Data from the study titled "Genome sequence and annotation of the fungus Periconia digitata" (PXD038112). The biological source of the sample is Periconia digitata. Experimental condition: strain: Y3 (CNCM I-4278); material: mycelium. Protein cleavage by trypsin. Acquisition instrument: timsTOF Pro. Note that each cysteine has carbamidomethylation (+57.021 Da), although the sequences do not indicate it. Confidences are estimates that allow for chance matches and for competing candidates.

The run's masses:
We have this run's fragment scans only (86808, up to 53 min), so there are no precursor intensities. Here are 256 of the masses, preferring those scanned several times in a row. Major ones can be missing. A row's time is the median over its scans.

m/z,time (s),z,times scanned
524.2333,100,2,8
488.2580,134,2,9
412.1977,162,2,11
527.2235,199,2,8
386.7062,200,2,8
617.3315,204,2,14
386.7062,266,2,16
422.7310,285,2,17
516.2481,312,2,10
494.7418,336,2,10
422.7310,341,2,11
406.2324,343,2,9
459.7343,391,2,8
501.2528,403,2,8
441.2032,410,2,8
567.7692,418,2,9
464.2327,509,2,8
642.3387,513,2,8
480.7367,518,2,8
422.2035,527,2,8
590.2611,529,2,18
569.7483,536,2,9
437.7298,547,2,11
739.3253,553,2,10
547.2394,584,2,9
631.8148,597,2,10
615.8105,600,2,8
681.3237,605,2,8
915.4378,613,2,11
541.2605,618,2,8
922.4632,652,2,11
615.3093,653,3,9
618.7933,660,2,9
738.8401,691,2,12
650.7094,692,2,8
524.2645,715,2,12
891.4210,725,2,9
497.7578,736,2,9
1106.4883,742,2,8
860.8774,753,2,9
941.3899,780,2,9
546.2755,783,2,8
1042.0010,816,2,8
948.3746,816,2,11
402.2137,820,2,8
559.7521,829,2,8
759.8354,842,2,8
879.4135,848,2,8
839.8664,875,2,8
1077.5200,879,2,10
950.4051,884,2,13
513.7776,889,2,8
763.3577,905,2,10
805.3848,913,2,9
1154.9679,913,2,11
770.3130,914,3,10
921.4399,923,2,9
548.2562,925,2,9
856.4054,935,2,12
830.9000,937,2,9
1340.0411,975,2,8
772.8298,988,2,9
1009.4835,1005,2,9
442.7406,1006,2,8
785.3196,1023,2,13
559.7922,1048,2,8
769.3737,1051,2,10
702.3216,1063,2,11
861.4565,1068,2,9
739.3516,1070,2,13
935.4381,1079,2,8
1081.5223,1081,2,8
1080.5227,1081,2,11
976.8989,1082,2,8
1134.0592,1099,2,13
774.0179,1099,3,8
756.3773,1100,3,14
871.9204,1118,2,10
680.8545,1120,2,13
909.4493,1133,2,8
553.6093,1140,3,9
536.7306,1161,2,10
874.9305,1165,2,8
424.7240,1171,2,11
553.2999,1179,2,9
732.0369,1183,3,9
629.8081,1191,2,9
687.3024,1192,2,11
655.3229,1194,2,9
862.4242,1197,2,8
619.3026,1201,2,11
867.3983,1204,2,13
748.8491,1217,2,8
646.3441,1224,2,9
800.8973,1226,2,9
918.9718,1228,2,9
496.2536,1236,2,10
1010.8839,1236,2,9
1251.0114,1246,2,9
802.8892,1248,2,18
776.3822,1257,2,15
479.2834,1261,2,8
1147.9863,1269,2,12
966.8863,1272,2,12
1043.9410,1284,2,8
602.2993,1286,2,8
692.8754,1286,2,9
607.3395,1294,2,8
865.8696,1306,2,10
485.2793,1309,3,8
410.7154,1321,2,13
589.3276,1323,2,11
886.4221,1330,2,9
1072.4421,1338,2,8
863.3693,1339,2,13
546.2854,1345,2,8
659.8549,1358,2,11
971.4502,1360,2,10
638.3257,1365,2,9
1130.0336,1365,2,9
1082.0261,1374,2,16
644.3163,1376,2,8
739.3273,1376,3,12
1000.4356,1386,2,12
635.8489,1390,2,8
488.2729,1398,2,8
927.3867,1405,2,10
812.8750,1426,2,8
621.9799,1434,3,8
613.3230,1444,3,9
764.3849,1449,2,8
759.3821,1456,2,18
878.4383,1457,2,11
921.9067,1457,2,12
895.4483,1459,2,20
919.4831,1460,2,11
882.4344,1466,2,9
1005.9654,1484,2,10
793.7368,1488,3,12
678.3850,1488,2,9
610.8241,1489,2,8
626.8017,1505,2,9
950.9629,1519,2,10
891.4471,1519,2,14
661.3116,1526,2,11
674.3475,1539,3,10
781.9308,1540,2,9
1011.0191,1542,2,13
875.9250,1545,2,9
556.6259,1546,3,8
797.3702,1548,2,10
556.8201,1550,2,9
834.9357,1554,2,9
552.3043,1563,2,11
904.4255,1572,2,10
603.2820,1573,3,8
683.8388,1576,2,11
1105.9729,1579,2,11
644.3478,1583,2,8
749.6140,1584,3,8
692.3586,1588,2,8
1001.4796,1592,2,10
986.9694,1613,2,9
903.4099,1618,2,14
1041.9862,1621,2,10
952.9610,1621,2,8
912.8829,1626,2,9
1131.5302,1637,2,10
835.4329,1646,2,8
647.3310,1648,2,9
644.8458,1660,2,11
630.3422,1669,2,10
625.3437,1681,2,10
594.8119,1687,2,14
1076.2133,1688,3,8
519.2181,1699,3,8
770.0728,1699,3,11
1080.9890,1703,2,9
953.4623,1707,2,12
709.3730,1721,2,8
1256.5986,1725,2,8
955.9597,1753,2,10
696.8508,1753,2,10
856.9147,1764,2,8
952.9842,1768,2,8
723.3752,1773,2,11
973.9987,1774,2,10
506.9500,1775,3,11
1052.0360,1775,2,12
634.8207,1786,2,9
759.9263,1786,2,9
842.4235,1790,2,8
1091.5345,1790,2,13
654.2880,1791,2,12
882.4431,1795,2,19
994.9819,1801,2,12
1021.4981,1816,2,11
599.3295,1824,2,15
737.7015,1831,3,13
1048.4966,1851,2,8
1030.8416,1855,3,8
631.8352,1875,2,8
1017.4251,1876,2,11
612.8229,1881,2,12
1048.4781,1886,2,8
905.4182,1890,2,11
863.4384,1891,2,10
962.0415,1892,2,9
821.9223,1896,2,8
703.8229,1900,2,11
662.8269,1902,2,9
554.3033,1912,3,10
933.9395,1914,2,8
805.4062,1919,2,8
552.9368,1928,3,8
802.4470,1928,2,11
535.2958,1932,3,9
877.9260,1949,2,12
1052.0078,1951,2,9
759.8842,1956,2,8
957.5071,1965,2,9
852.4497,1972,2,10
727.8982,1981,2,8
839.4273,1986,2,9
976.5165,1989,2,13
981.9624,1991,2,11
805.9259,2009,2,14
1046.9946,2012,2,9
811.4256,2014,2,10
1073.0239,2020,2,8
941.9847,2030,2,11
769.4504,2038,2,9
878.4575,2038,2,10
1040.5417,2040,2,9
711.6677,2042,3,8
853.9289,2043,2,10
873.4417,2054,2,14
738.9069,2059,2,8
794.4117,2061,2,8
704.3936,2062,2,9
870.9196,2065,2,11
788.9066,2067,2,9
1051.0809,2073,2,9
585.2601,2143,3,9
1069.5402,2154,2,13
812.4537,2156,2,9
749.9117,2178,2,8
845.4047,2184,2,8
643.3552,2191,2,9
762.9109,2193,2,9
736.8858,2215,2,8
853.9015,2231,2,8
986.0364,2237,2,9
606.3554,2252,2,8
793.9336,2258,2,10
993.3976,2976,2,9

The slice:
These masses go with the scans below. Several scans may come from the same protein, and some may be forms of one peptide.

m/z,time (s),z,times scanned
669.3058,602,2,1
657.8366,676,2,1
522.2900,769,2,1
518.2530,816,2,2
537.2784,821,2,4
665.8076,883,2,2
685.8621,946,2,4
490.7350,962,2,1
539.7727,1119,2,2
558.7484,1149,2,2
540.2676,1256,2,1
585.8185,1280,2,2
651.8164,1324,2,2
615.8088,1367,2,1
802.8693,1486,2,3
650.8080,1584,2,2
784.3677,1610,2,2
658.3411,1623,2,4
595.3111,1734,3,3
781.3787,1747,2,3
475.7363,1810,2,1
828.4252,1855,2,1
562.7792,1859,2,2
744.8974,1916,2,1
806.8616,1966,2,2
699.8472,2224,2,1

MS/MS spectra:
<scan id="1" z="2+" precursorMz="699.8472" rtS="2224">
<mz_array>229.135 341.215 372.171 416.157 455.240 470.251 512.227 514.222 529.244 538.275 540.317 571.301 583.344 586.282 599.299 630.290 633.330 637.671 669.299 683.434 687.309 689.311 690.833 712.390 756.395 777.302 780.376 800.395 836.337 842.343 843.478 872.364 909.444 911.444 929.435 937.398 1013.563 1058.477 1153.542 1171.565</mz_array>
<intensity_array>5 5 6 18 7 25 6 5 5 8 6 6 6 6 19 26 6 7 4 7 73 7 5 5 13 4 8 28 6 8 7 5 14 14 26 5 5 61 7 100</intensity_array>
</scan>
Matches:
- NIIEELGTLHEM (confident)
Protein: Kinesin-like protein (PDIGIT_LOCUS3882, A0A9W4U9I1)
Matched peaks: b3 341.215, y3 416.157, b4 470.251, y4 529.244, y10^2 586.282, b5 599.299, y5 630.290, y6-H2O 669.299, y6 687.309, p-H2O^2 690.833, b6 712.390, y7 800.395, y8 929.435, y9 1058.477, y10-H2O 1153.542, y10 1171.565

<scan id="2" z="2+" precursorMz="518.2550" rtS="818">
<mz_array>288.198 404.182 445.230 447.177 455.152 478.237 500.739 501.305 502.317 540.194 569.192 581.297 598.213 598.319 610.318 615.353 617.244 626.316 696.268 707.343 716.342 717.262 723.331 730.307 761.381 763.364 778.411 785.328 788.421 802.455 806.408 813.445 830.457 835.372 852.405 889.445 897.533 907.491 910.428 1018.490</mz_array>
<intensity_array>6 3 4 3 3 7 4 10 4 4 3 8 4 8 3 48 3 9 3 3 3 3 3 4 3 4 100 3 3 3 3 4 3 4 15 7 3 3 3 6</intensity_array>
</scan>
Matches:
- EQYNNVLR (possible)
Protein: Kinesin-like protein (PDIGIT_LOCUS3882, A0A9W4U9I1), if the peptide is right
Matched peaks: y2 288.198, y7-NH3^2 445.230, y4 501.305, y5-NH3 598.319, y5 615.353, b6-H2O 730.307, y6-NH3 761.381, y6 778.411, y7-NH3 889.445

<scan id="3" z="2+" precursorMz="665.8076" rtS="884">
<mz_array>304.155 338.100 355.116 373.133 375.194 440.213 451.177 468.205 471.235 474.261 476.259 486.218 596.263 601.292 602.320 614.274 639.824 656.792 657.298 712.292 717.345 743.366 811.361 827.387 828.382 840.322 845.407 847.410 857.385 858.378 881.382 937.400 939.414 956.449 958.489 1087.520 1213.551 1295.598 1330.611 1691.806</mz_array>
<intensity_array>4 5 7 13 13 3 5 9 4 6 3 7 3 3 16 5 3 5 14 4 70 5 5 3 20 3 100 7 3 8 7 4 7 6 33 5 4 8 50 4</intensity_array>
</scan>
Matches:
- ENELQDQVAER (confident)
Protein: Kinesin-like protein (PDIGIT_LOCUS3882, A0A9W4U9I1)
Matched peaks: y2 304.155, b3-H2O 355.116, b3 373.133, y3 375.194, b4-H2O 468.205, y8-NH3^2 471.235, y4 474.261, b4 486.218, b5-H2O 596.263, y10^2 601.292, y5 602.320, b5 614.274, p-NH3^2 657.298, y6 717.345, y7-H2O 827.387, y7-NH3 828.382, b7-NH3 840.322, y7 845.407, b8-NH3 939.414, y8 958.489, y9 1087.520, p 1330.611

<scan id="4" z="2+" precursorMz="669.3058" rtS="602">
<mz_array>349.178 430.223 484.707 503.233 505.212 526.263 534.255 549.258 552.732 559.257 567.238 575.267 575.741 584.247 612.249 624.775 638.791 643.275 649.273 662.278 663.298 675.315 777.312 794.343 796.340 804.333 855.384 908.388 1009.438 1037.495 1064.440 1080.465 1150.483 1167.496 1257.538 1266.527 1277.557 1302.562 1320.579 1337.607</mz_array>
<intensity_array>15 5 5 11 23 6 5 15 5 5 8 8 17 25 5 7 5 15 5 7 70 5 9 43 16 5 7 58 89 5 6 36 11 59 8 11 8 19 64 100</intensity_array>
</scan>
Matches:
- AVSATNMNAESSR (confident)
Protein: Kinesin-like protein (PDIGIT_LOCUS3882, A0A9W4U9I1)
Matched peaks: y3 349.178, b5 430.223, y9^2 505.212, b6-H2O 526.263, y5 549.258, y11-NH3^2 575.741, y11^2 584.247, y12-H2O^2 624.775, y6 663.298, b7 675.315, y7-NH3 777.312, y7 794.343, y8 908.388, y9 1009.438, y10 1080.465, y11-NH3 1150.483, y11 1167.496, p 1337.607

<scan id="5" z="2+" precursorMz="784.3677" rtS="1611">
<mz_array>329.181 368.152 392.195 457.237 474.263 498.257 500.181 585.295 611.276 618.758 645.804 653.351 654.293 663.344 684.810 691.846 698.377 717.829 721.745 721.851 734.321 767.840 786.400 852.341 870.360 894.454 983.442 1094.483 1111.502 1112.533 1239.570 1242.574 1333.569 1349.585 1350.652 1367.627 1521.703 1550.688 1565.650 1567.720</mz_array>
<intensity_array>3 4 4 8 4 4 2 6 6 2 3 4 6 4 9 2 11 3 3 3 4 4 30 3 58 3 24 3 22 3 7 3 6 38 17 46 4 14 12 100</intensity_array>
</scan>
Matches:
- TVQQQISEFDNMK (confident)
Protein: Kinesin-like protein (PDIGIT_LOCUS3882, A0A9W4U9I1)
Matched peaks: b3 329.181, y3 392.195, b4 457.237, b5 585.295, y10-H2O^2 611.276, y5 654.293, b6 698.377, y7-H2O 852.341, y7 870.360, y8 983.442, y9-NH3 1094.483, y9 1111.502, y10 1239.570, y11-H2O 1349.585, y11 1367.627

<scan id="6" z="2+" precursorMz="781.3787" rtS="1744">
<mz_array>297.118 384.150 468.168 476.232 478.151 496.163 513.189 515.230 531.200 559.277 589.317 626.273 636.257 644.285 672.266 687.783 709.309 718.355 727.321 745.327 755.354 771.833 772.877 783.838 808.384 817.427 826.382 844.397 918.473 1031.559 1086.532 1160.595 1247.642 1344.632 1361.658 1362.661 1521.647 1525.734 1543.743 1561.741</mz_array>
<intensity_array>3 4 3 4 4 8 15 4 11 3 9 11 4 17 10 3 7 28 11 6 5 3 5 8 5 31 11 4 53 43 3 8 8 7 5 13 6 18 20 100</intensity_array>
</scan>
Matches:
- EANSELTVELDDVK (confident)
Protein: Kinesin-like protein (PDIGIT_LOCUS3882, A0A9W4U9I1)
Matched peaks: b3-H2O 297.118, b4-H2O 384.150, y4 476.232, b5-H2O 513.189, b5 531.200, y5 589.317, b6-H2O 626.273, b6 644.285, y6 718.355, b7-H2O 727.321, b7 745.327, p-NH3^2 772.877, y7 817.427, b8-H2O 826.382, b8 844.397, y8 918.473, y9 1031.559, b10 1086.532, y10 1160.595, y11 1247.642, y12-NH3 1344.632, y12 1361.658, p 1561.741

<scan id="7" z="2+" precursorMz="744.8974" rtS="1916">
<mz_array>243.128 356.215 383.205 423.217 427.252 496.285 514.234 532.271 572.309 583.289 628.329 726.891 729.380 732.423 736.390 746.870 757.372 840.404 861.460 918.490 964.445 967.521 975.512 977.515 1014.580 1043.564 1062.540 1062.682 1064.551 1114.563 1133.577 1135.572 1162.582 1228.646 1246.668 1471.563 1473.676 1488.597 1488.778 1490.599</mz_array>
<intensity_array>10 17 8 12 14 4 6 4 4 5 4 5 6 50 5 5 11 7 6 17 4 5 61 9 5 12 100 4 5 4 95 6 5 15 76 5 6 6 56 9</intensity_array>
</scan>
Matches:
- IEIASGGEPIVEFK (confident)
Protein: Kinesin-like protein (PDIGIT_LOCUS3882, A0A9W4U9I1)
Matched peaks: b2 243.128, b3 356.215, y3 423.217, b4 427.252, b7 628.329, y6 732.423, p-NH3^2 736.390, b8 757.372, y7 861.460, y8 918.490, b10 967.521, y9 975.512, y10 1062.540, y11 1133.577, y12-H2O 1228.646, y12 1246.668, p 1488.778

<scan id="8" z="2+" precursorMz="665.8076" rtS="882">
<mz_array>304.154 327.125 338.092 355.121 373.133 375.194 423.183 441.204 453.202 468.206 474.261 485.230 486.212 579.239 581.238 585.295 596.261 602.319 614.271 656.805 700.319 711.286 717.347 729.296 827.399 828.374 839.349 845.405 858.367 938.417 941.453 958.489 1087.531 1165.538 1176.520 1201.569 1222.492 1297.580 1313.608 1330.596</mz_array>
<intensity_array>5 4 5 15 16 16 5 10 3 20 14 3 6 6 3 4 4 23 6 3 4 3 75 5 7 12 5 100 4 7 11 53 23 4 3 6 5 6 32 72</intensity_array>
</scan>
Same precursor as scan 3 and at about the same time. Shared peaks include that scan's y2, y3, y4, y5, y6, y7, y8 and y9.
Matches:
- ENELQDQVAER (confident)
Protein: Kinesin-like protein (PDIGIT_LOCUS3882, A0A9W4U9I1)
Matched peaks: y2 304.154, b3-H2O 355.121, b3 373.133, y3 375.194, b4-H2O 468.206, y4 474.261, NELQ internal 485.230, b4 486.212, y5-NH3 585.295, b5-H2O 596.261, y5 602.319, b5 614.271, p-H2O^2 656.805, y6-NH3 700.319, b6-H2O 711.286, y6 717.347, b6 729.296, y7-H2O 827.399, y7-NH3 828.374, b7-H2O 839.349, y7 845.405, b8-H2O 938.417, y8-NH3 941.453, y8 958.489, y9 1087.531, y10 1201.569

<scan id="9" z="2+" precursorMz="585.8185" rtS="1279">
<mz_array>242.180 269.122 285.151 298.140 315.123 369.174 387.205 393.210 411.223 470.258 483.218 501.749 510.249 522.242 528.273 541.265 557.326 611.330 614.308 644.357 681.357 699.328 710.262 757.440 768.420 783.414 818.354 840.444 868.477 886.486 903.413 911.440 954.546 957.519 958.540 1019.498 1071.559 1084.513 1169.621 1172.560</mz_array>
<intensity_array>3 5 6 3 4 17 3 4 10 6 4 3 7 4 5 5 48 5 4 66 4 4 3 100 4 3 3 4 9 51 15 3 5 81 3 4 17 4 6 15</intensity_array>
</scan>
Matches:
- VNAELSPAELK (confident)
Protein: Kinesin-like protein (PDIGIT_LOCUS3882, A0A9W4U9I1)
Matched peaks: b3 285.151, PAE internal 298.140, PAEL internal 411.223, y9-H2O^2 470.258, b5-NH3 510.249, y5 557.326, b6 614.308, y6 644.357, y7 757.440, y8-H2O 868.477, y8 886.486, b9 911.440, y9 957.519, y10 1071.559

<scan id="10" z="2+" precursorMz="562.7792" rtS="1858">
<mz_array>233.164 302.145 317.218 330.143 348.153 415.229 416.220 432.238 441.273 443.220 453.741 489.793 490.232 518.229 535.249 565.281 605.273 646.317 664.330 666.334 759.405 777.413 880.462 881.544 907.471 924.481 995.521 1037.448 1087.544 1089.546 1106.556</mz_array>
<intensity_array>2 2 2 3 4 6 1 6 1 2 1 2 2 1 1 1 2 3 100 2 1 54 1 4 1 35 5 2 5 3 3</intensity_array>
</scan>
Matches:
- EAFITMDGLK (confident)
Protein: Kinesin-like protein (PDIGIT_LOCUS3882, A0A9W4U9I1)
Matched peaks: y3 317.218, b3-H2O 330.143, b3 348.153, y4 432.238, y8-H2O^2 453.741, y6-H2O 646.317, y6 664.330, y7-H2O 759.405, y7 777.413, y8 924.481, y9 995.521

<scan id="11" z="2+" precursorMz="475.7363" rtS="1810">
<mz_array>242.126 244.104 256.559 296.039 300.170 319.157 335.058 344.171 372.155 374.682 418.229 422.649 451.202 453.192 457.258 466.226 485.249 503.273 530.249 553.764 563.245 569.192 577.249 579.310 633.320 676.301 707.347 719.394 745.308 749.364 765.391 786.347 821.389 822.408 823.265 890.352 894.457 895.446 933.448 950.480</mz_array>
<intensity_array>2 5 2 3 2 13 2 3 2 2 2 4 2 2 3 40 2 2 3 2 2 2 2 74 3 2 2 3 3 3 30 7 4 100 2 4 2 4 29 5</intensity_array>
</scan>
Matches:
- GAGWLFGDK (confident)
Protein: Serine/threonine-protein phosphatase (PDIGIT_LOCUS753, A0A9W4XPE8)
Matched peaks: GW internal 244.104, WL internal 300.170, y3 319.157, y6-NH3^2 374.682, y4 466.226, b5 485.249, y5 579.310, y6 765.391, b8-H2O 786.347, y7 822.408

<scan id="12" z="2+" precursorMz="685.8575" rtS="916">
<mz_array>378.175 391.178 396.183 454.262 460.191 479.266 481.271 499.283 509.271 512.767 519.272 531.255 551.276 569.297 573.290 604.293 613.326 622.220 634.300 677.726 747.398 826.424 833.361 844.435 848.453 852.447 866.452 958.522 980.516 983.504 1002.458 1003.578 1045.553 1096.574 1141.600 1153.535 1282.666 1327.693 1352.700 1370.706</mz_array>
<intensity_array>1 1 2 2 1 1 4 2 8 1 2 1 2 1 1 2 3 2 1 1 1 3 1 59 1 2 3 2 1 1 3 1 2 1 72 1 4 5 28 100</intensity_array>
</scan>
Matches:
- AGTPSIPLDKDEK (confident)
Protein: Kinesin-like protein (PDIGIT_LOCUS3882, A0A9W4U9I1)
Matched peaks: y3 391.178, b5-H2O 396.183, PLDK internal 454.262, y8^2 479.266, b6-H2O 509.271, y4 519.272, b12-NH3^2 604.293, y11-NH3^2 613.326, y5 634.300, y6 747.398, y7-H2O 826.424, y7 844.435, b9 852.447, b10 980.516, y10 1141.600, y12-NH3 1282.666, p 1370.706

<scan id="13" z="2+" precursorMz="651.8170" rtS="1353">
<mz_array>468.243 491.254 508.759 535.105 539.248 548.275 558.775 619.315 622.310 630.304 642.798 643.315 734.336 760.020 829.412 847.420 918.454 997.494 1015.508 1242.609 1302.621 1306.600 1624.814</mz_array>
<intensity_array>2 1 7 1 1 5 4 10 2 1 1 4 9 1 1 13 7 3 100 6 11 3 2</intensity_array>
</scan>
Matches:
- WTPALDAGTSAGR (confident)
Protein: Kinesin-like protein (PDIGIT_LOCUS3882, A0A9W4U9I1)
Matched peaks: PALDA internal 468.243, y5 491.254, y6 548.275, y12^2 558.775, y7 619.315, y8 734.336, y9-H2O 829.412, y9 847.420, y10 918.454, y11-H2O 997.494, y11 1015.508

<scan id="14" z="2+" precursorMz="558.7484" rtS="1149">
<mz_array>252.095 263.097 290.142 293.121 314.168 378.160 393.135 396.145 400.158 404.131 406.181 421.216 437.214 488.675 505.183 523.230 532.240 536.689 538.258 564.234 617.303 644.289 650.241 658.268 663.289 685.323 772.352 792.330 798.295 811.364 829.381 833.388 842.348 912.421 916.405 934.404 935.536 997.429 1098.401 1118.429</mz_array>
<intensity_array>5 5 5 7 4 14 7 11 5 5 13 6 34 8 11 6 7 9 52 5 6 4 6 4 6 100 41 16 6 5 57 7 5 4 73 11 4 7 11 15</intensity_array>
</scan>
Matches:
- EASGSFTFDR (confident)
Protein: Kinesin-like protein (PDIGIT_LOCUS3882, A0A9W4U9I1)
Matched peaks: y2 290.142, y6-NH3^2 378.160, y7-H2O^2 406.181, y3 437.214, y4 538.258, y5 685.323, y6 772.352, y7-H2O 811.364, y7 829.381, y8 916.405

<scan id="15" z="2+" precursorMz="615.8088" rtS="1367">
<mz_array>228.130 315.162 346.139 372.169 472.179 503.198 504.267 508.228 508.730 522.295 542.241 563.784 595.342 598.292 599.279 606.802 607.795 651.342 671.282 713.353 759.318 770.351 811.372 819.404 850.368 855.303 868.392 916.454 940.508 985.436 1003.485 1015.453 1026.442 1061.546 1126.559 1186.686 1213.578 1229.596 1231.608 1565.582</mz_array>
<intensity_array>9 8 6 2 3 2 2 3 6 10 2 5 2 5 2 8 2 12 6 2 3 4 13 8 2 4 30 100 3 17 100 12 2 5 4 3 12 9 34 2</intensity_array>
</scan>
Matches:
- NLSPSDIEEVK (probable)
Protein: Kinesin-like protein (PDIGIT_LOCUS3882, A0A9W4U9I1)
Matched peaks: b2 228.130, b3 315.162, y4 504.267, PSDIE internal 542.241, p-H2O^2 606.802, PSDIEE internal 671.282, y7 819.404, y8 916.454, b9 985.436, y9 1003.485

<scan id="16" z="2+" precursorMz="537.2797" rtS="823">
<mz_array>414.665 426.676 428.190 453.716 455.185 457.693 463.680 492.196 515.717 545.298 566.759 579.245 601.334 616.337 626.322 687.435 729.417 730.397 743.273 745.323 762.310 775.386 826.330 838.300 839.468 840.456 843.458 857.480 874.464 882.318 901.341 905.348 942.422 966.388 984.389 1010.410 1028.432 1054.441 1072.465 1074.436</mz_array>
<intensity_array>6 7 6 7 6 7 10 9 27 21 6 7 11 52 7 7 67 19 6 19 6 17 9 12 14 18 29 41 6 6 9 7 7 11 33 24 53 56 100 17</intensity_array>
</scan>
Matches:
- TEIEGLQQR (likely)
Protein: Kinesin-like protein (PDIGIT_LOCUS3882, A0A9W4U9I1), if the peptide is right
Matched peaks: y5 601.334, y6 730.397, y7 843.458

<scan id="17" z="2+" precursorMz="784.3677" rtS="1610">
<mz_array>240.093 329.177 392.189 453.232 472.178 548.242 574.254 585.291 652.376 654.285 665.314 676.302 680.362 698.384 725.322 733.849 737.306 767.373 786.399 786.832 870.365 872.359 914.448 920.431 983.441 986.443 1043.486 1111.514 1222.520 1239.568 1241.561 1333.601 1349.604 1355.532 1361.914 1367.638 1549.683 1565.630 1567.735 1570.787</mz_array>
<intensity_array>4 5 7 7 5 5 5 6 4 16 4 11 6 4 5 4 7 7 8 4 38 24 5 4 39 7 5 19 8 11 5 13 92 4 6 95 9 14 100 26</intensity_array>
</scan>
The same precursor as scan 5 and at about the same time. Shared peaks include scan 5's b6, y3, y5, y7, y8, y9, y10 and y11.
Matches:
- TVQQQISEFDNMK (confident)
Protein: Kinesin-like protein (PDIGIT_LOCUS3882, A0A9W4U9I1)
Matched peaks: b3 329.177, y3 392.189, b5 585.291, y5 654.285, b6-H2O 680.362, b6 698.384, y12-NH3^2 725.322, y12^2 733.849, y7 870.365, b8 914.448, y8 983.441, y9 1111.514, y10-NH3 1222.520, y10 1239.568, y11-H2O 1349.604, y11 1367.638, p 1567.735

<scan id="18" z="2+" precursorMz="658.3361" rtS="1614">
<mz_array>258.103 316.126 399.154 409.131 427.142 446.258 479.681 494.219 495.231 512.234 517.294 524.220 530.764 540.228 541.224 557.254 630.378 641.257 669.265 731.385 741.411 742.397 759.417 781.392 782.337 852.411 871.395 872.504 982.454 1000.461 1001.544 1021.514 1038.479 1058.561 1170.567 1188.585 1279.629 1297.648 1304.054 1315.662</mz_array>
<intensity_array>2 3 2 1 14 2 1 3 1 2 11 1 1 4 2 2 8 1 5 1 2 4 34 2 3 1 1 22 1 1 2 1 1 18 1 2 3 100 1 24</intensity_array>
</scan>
Matches:
- QEGEIELAEGLK (confident)
Protein: Kinesin-like protein (PDIGIT_LOCUS3882, A0A9W4U9I1)
Matched peaks: b4-NH3 427.142, y4 446.258, y5 517.294, b5-NH3 540.228, b5 557.254, y6 630.378, b6-NH3 669.265, y7-H2O 741.411, y7-NH3 742.397, y7 759.417, b8-H2O 852.411, y8 872.504, y9 1001.544, y10 1058.561, p 1315.662

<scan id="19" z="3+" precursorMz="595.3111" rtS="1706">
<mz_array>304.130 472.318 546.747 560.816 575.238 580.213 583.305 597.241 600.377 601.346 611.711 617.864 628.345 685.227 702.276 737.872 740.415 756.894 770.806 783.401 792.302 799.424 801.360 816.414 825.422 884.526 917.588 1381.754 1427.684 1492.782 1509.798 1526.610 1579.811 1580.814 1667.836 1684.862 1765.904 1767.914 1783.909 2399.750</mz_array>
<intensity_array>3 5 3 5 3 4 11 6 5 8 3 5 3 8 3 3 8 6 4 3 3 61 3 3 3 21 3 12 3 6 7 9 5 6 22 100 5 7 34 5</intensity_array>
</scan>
Matches:
- VSSEFNHVNGLQLIAR (confident)
Protein: Serine/threonine-protein phosphatase (PDIGIT_LOCUS753, A0A9W4XPE8)
Matched peaks: y4 472.318, y5 600.377, y11^2 617.864, y14^2 799.424, b7 801.360, y8 884.526, y12 1381.754, y13-H2O 1492.782, y14-H2O 1579.811, y14-NH3 1580.814, y15-NH3 1667.836, y15 1684.862

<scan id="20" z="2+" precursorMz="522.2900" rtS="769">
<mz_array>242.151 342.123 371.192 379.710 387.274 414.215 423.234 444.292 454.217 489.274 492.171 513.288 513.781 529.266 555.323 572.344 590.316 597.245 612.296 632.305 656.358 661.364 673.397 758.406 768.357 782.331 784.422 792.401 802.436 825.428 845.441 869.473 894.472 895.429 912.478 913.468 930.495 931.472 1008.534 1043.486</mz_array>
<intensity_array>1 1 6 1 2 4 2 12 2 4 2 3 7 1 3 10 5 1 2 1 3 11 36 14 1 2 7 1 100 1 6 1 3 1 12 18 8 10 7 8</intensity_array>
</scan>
Matches:
- LQETQGIVR (confident)
Protein: Kinesin-like protein (PDIGIT_LOCUS3882, A0A9W4U9I1)
Matched peaks: b2 242.151, b3 371.192, y3 387.274, y4 444.292, p-H2O^2 513.288, p-NH3^2 513.781, y5-NH3 555.323, y5 572.344, y6 673.397, y7-H2O 784.422, y7 802.436, b8 869.473, y8-H2O 912.478, y8-NH3 913.468, y8 930.495

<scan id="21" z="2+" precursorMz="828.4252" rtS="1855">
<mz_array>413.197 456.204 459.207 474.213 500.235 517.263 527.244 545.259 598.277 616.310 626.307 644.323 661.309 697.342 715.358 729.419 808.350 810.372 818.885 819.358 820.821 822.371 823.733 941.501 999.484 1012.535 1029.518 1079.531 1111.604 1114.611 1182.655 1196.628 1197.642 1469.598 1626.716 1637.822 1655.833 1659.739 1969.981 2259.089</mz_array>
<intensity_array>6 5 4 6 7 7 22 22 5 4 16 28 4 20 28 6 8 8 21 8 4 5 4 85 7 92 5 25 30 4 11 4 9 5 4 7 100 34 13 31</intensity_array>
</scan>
Matches:
- SLSGEAVAPDALQELR (probable)
Protein: Kinesin-like protein (PDIGIT_LOCUS3882, A0A9W4U9I1)
Matched peaks: b5-H2O 456.204, b5 474.213, b6-H2O 527.244, b6 545.259, b7-H2O 626.307, b7 644.323, b8-H2O 697.342, b8 715.358, y6 729.419, y8 941.501, y9 1012.535, y10 1111.604, y11 1182.655

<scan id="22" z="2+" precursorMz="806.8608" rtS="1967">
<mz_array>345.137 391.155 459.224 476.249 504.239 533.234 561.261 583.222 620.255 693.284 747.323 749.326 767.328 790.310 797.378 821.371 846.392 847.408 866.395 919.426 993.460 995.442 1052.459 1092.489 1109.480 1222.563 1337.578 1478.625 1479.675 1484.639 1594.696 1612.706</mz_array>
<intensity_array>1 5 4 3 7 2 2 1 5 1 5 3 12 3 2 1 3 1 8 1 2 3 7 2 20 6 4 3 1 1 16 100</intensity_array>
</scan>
Matches:
- AGFDLGGEVFSDNER (confident)
Protein: Kinesin-like protein (PDIGIT_LOCUS3882, A0A9W4U9I1)
Matched peaks: b4 391.155, a5 476.249, b5 504.239, y4 533.234, b6 561.261, y5 620.255, b8 747.323, y6-H2O 749.326, y6 767.328, b9 846.392, y7 866.395, b10 993.460, y8 995.442, y9 1052.459, y10 1109.480, y11 1222.563, y12 1337.578, y13 1484.639, p 1612.706

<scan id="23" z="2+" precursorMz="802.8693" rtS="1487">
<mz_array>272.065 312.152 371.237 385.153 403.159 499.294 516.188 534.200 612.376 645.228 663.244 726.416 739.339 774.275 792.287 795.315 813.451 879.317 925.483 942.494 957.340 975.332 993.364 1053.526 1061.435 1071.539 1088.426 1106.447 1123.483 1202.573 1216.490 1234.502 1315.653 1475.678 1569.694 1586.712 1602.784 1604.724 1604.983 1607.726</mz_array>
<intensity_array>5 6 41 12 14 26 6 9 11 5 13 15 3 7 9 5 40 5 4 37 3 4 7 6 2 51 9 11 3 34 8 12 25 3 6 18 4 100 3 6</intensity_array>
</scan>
Matches:
- ECLMEESNIQPVR (confident)
Protein: Serine/threonine-protein phosphatase (PDIGIT_LOCUS753, A0A9W4XPE8)
Matched peaks: b2-H2O 272.065, y3 371.237, b3-H2O 385.153, b3 403.159, y4 499.294, b4-H2O 516.188, b4 534.200, y5 612.376, b5-H2O 645.228, b5 663.244, y6 726.416, b6-H2O 774.275, b6 792.287, y7 813.451, b7 879.317, y8-NH3 925.483, y8 942.494, b8-H2O 975.332, b8 993.364, y9-H2O 1053.526, y9 1071.539, b9-H2O 1088.426, b9 1106.447, y10 1202.573, b10-H2O 1216.490, b10 1234.502, y11 1315.653, y12 1475.678, p 1604.724

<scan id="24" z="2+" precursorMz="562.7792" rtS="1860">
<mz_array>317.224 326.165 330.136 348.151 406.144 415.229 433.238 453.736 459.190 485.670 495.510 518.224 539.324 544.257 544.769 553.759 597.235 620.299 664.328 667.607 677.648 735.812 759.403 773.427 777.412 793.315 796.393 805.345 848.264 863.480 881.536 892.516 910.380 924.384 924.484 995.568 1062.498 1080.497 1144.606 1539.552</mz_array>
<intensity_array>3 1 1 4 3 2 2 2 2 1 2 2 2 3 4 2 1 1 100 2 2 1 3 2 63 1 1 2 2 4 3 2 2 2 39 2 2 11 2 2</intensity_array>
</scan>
The same precursor as scan 10 and at about the same time. Shared peaks include that scan's b3, y3, y6, y7 and y8.
Matches:
- EAFITMDGLK (probable)
Protein: Kinesin-like protein (PDIGIT_LOCUS3882, A0A9W4U9I1)
Matched peaks: y3 317.224, b3-H2O 330.136, b3 348.151, AFIT internal 433.238, y8-H2O^2 453.736, y6 664.328, y7-H2O 759.403, y7 777.412, y8 924.484

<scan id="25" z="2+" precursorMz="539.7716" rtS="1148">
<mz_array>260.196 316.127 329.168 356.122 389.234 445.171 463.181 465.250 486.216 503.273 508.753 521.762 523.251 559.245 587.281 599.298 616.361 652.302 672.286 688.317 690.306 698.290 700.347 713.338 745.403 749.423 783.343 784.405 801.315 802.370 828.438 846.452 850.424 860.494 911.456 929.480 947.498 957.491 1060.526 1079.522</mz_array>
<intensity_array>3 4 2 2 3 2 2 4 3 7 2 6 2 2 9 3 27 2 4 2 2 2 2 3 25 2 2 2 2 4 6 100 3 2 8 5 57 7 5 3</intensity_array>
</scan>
Matches:
- MTTELNELK (confident)
Protein: Kinesin-like protein (PDIGIT_LOCUS3882, A0A9W4U9I1)
Matched peaks: y2 260.196, b3-H2O 316.127, y3 389.234, b4-H2O 445.171, b4 463.181, y8-H2O^2 465.250, ELNE internal 486.216, y4 503.273, y5 616.361, b6 690.306, y6 745.403, y7-H2O 828.438, y7 846.452, y8-H2O 929.480, y8 947.498

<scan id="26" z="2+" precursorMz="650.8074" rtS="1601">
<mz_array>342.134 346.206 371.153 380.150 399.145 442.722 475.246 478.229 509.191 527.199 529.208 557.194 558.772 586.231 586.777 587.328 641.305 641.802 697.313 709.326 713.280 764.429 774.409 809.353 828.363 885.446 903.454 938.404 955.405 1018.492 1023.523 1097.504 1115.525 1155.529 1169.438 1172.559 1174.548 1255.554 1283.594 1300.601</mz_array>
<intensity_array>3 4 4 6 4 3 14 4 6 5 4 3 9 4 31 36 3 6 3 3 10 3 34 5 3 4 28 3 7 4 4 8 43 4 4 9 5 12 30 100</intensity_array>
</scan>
Matches:
- GAGPDEWLEQAK (confident)
Protein: Serine/threonine-protein phosphatase (PDIGIT_LOCUS753, A0A9W4XPE8)
Matched peaks: y3 346.206, b5-H2O 380.150, GPDE internal 399.145, y4 475.246, b6-H2O 509.191, b6 527.199, y10^2 586.777, p-H2O^2 641.802, b7 713.280, y6 774.409, y7-H2O 885.446, y7 903.454, b9 955.405, y9-H2O 1097.504, y9 1115.525, y10-NH3 1155.529, y10 1172.559, p 1300.601

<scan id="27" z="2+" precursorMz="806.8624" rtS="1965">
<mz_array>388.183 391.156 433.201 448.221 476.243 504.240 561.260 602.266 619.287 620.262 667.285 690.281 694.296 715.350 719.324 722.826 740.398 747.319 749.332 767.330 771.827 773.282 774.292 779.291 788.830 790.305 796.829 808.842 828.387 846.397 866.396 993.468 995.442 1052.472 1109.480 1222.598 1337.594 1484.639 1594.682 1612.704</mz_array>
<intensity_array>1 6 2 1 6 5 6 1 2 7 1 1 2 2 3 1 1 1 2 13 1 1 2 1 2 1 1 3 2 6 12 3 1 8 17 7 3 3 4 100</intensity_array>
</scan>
Same precursor as scan 22 and at about the same time. Recurring here: scan 22's y5, y6, y7, y8, y9, y10, y12 and y13.
Matches:
- AGFDLGGEVFSDNER (confident)
Protein: Kinesin-like protein (PDIGIT_LOCUS3882, A0A9W4U9I1)
Matched peaks: b4 391.156, b5 504.240, b6 561.260, y5 620.262, b8 747.319, y6-H2O 749.332, y6 767.330, b9-H2O 828.387, b9 846.397, y7 866.396, b10 993.468, y8 995.442, y9 1052.472, y10 1109.480, y12 1337.594, y13 1484.639

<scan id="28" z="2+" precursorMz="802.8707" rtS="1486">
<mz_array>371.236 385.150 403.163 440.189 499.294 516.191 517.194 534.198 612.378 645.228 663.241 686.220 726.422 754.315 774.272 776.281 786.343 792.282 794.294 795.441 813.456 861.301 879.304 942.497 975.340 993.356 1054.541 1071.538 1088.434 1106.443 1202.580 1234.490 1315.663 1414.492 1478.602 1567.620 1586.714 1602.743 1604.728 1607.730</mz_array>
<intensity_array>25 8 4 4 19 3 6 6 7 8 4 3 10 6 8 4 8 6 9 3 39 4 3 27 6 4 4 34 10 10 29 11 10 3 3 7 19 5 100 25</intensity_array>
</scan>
Same precursor as scan 23 and at about the same time. The peaks in common include that scan's y4, y5, y6, y7, y8, y9, y10 and y11.
Matches:
- ECLMEESNIQPVR (confident)
Protein: Serine/threonine-protein phosphatase (PDIGIT_LOCUS753, A0A9W4XPE8)
Matched peaks: y3 371.236, b3-H2O 385.150, b3 403.163, y4 499.294, b4-H2O 516.191, b4 534.198, y5 612.378, b5-H2O 645.228, b5 663.241, y6 726.422, b6-H2O 774.272, b6 792.282, y7-H2O 795.441, y7 813.456, b7-H2O 861.301, b7 879.304, y8 942.497, b8-H2O 975.340, b8 993.356, y9 1071.538, b9-H2O 1088.434, b9 1106.443, y10 1202.580, b10 1234.490, y11 1315.663, p 1604.728

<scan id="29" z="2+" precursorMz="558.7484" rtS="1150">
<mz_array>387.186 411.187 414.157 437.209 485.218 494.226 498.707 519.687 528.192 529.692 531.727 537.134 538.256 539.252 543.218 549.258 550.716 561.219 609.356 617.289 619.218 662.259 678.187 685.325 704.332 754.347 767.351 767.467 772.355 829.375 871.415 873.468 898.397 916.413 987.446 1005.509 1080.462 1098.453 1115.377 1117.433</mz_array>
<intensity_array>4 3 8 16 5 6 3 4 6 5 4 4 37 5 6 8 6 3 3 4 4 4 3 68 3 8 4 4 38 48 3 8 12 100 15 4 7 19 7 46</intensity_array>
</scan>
The same precursor as scan 14 and at about the same time. Shared peaks include scan 14's y3, y4, y5, y6, y7 and y8.
Matches:
- EASGSFTFDR (confident)
Protein: Kinesin-like protein (PDIGIT_LOCUS3882, A0A9W4U9I1)
Matched peaks: b5-H2O 414.157, y3 437.209, y9-H2O^2 485.218, y9^2 494.226, y4 538.256, b6-H2O 561.219, y5 685.325, y6-H2O 754.347, y6 772.355, y7 829.375, y8-H2O 898.397, y8 916.413, y9 987.446

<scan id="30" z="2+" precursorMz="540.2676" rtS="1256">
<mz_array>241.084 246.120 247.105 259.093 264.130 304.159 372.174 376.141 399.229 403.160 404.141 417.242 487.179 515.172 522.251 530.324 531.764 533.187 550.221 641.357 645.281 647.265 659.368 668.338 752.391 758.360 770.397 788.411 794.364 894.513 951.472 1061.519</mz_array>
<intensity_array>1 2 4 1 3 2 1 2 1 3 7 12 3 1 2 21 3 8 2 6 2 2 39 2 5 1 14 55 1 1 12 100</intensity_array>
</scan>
Matches:
- QYEELLER (confident)
Protein: Kinesin-like protein (PDIGIT_LOCUS3882, A0A9W4U9I1)
Matched peaks: EE internal 259.093, a2 264.130, y2 304.159, EEL internal 372.174, y3-H2O 399.229, b3-H2O 403.160, b3-NH3 404.141, y3 417.242, y4 530.324, b4-NH3 533.187, y5-H2O 641.357, b5-H2O 645.281, y5 659.368, b6-H2O 758.360, y6-H2O 770.397, y6 788.411, y7 951.472

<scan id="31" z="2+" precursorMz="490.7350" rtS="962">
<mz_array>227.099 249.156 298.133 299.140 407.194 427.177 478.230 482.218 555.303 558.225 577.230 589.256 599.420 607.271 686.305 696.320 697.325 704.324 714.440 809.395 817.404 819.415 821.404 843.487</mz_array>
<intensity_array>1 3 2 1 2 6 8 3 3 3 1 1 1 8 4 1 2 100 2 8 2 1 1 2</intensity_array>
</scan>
Matches:
- YLPEAEMK (confident)
Protein: Serine/threonine-protein phosphatase (PDIGIT_LOCUS753, A0A9W4XPE8)
Matched peaks: PE internal 227.099, a2 249.156, y3 407.194, PEAE internal 427.177, y4 478.230, y5-H2O 589.256, y5 607.271, y6 704.324, y7 817.404

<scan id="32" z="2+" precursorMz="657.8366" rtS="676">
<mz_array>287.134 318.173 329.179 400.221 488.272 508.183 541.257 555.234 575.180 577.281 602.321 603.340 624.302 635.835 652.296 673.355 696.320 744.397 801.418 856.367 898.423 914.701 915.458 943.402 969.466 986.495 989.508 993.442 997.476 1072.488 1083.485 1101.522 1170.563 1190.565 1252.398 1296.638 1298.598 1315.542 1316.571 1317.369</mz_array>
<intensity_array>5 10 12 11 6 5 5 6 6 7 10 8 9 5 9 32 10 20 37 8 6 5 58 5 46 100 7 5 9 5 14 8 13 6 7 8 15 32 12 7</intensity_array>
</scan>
Matches:
- SGAIANGAANGINGK (confident)
Protein: Kinesin-like protein (PDIGIT_LOCUS3882, A0A9W4U9I1)
Matched peaks: y3 318.173, b4 329.179, b5 400.221, y5 488.272, y6 602.321, b8-H2O 624.302, y7 673.355, b9-NH3 696.320, y8 744.397, y9 801.418, y10-NH3 898.423, y10 915.458, y11-NH3 969.466, y11 986.495

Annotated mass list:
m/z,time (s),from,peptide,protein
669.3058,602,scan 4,AVSATNMNAESSR,Kinesin-like protein (A0A9W4U9I1)
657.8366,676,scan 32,SGAIANGAANGINGK,Kinesin-like protein (A0A9W4U9I1)
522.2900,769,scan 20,LQETQGIVR,Kinesin-like protein (A0A9W4U9I1)
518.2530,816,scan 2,EQYNNVLR (only a guess),"Kinesin-like protein (A0A9W4U9I1), if the peptide is right"
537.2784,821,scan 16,TEIEGLQQR (uncertain),"Kinesin-like protein (A0A9W4U9I1), if the peptide is right"
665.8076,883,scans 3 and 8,ENELQDQVAER,Kinesin-like protein (A0A9W4U9I1)
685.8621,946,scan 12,AGTPSIPLDKDEK,Kinesin-like protein (A0A9W4U9I1)
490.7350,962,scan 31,YLPEAEMK,Serine/threonine-protein phosphatase (A0A9W4XPE8)
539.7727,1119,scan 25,MTTELNELK,Kinesin-like protein (A0A9W4U9I1)
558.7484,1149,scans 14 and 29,EASGSFTFDR,Kinesin-like protein (A0A9W4U9I1)
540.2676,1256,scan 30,QYEELLER,Kinesin-like protein (A0A9W4U9I1)
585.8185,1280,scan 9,VNAELSPAELK,Kinesin-like protein (A0A9W4U9I1)
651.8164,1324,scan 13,WTPALDAGTSAGR,Kinesin-like protein (A0A9W4U9I1)
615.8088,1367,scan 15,NLSPSDIEEVK,Kinesin-like protein (A0A9W4U9I1)
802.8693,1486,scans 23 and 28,ECLMEESNIQPVR,Serine/threonine-protein phosphatase (A0A9W4XPE8)
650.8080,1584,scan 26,GAGPDEWLEQAK,Serine/threonine-protein phosphatase (A0A9W4XPE8)
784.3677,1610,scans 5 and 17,TVQQQISEFDNMK,Kinesin-like protein (A0A9W4U9I1)
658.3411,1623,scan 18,QEGEIELAEGLK,Kinesin-like protein (A0A9W4U9I1)
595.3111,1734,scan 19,VSSEFNHVNGLQLIAR,Serine/threonine-protein phosphatase (A0A9W4XPE8)
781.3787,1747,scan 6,EANSELTVELDDVK,Kinesin-like protein (A0A9W4U9I1)
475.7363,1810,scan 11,GAGWLFGDK,Serine/threonine-protein phosphatase (A0A9W4XPE8)
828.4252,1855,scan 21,SLSGEAVAPDALQELR,Kinesin-like protein (A0A9W4U9I1)
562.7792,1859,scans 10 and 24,EAFITMDGLK,Kinesin-like protein (A0A9W4U9I1)
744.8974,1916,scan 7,IEIASGGEPIVEFK,Kinesin-like protein (A0A9W4U9I1)
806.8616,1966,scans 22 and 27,AGFDLGGEVFSDNER,Kinesin-like protein (A0A9W4U9I1)
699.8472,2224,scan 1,NIIEELGTLHEM,Kinesin-like protein (A0A9W4U9I1)

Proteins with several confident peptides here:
- Scans 1, 3, 4, 5, 6, 7, 8, 9, 10, 12, 13, 14, 15, 17, 18, 20, 21, 22, 24, 25, 27, 29, 30 and 32: 19 peptides of Kinesin-like protein (PDIGIT_LOCUS3882, A0A9W4U9I1). These scans cover residues 19-32, 43-52, 194-206, 335-345, 383-395, 430-442, 449-459, 494-502, 514-537, 570-584, 588-615, 618-626, 659-677, 688-699 and 725-752 of its 943 residues. Scans 2 and 16 may belong here too.
- Scans 11, 19, 23, 26, 28 and 31: 5 peptides of Serine/threonine-protein phosphatase (PDIGIT_LOCUS753, A0A9W4XPE8). These scans cover residues 18-29, 33-40, 48-60 and 321-345 of its 418 residues.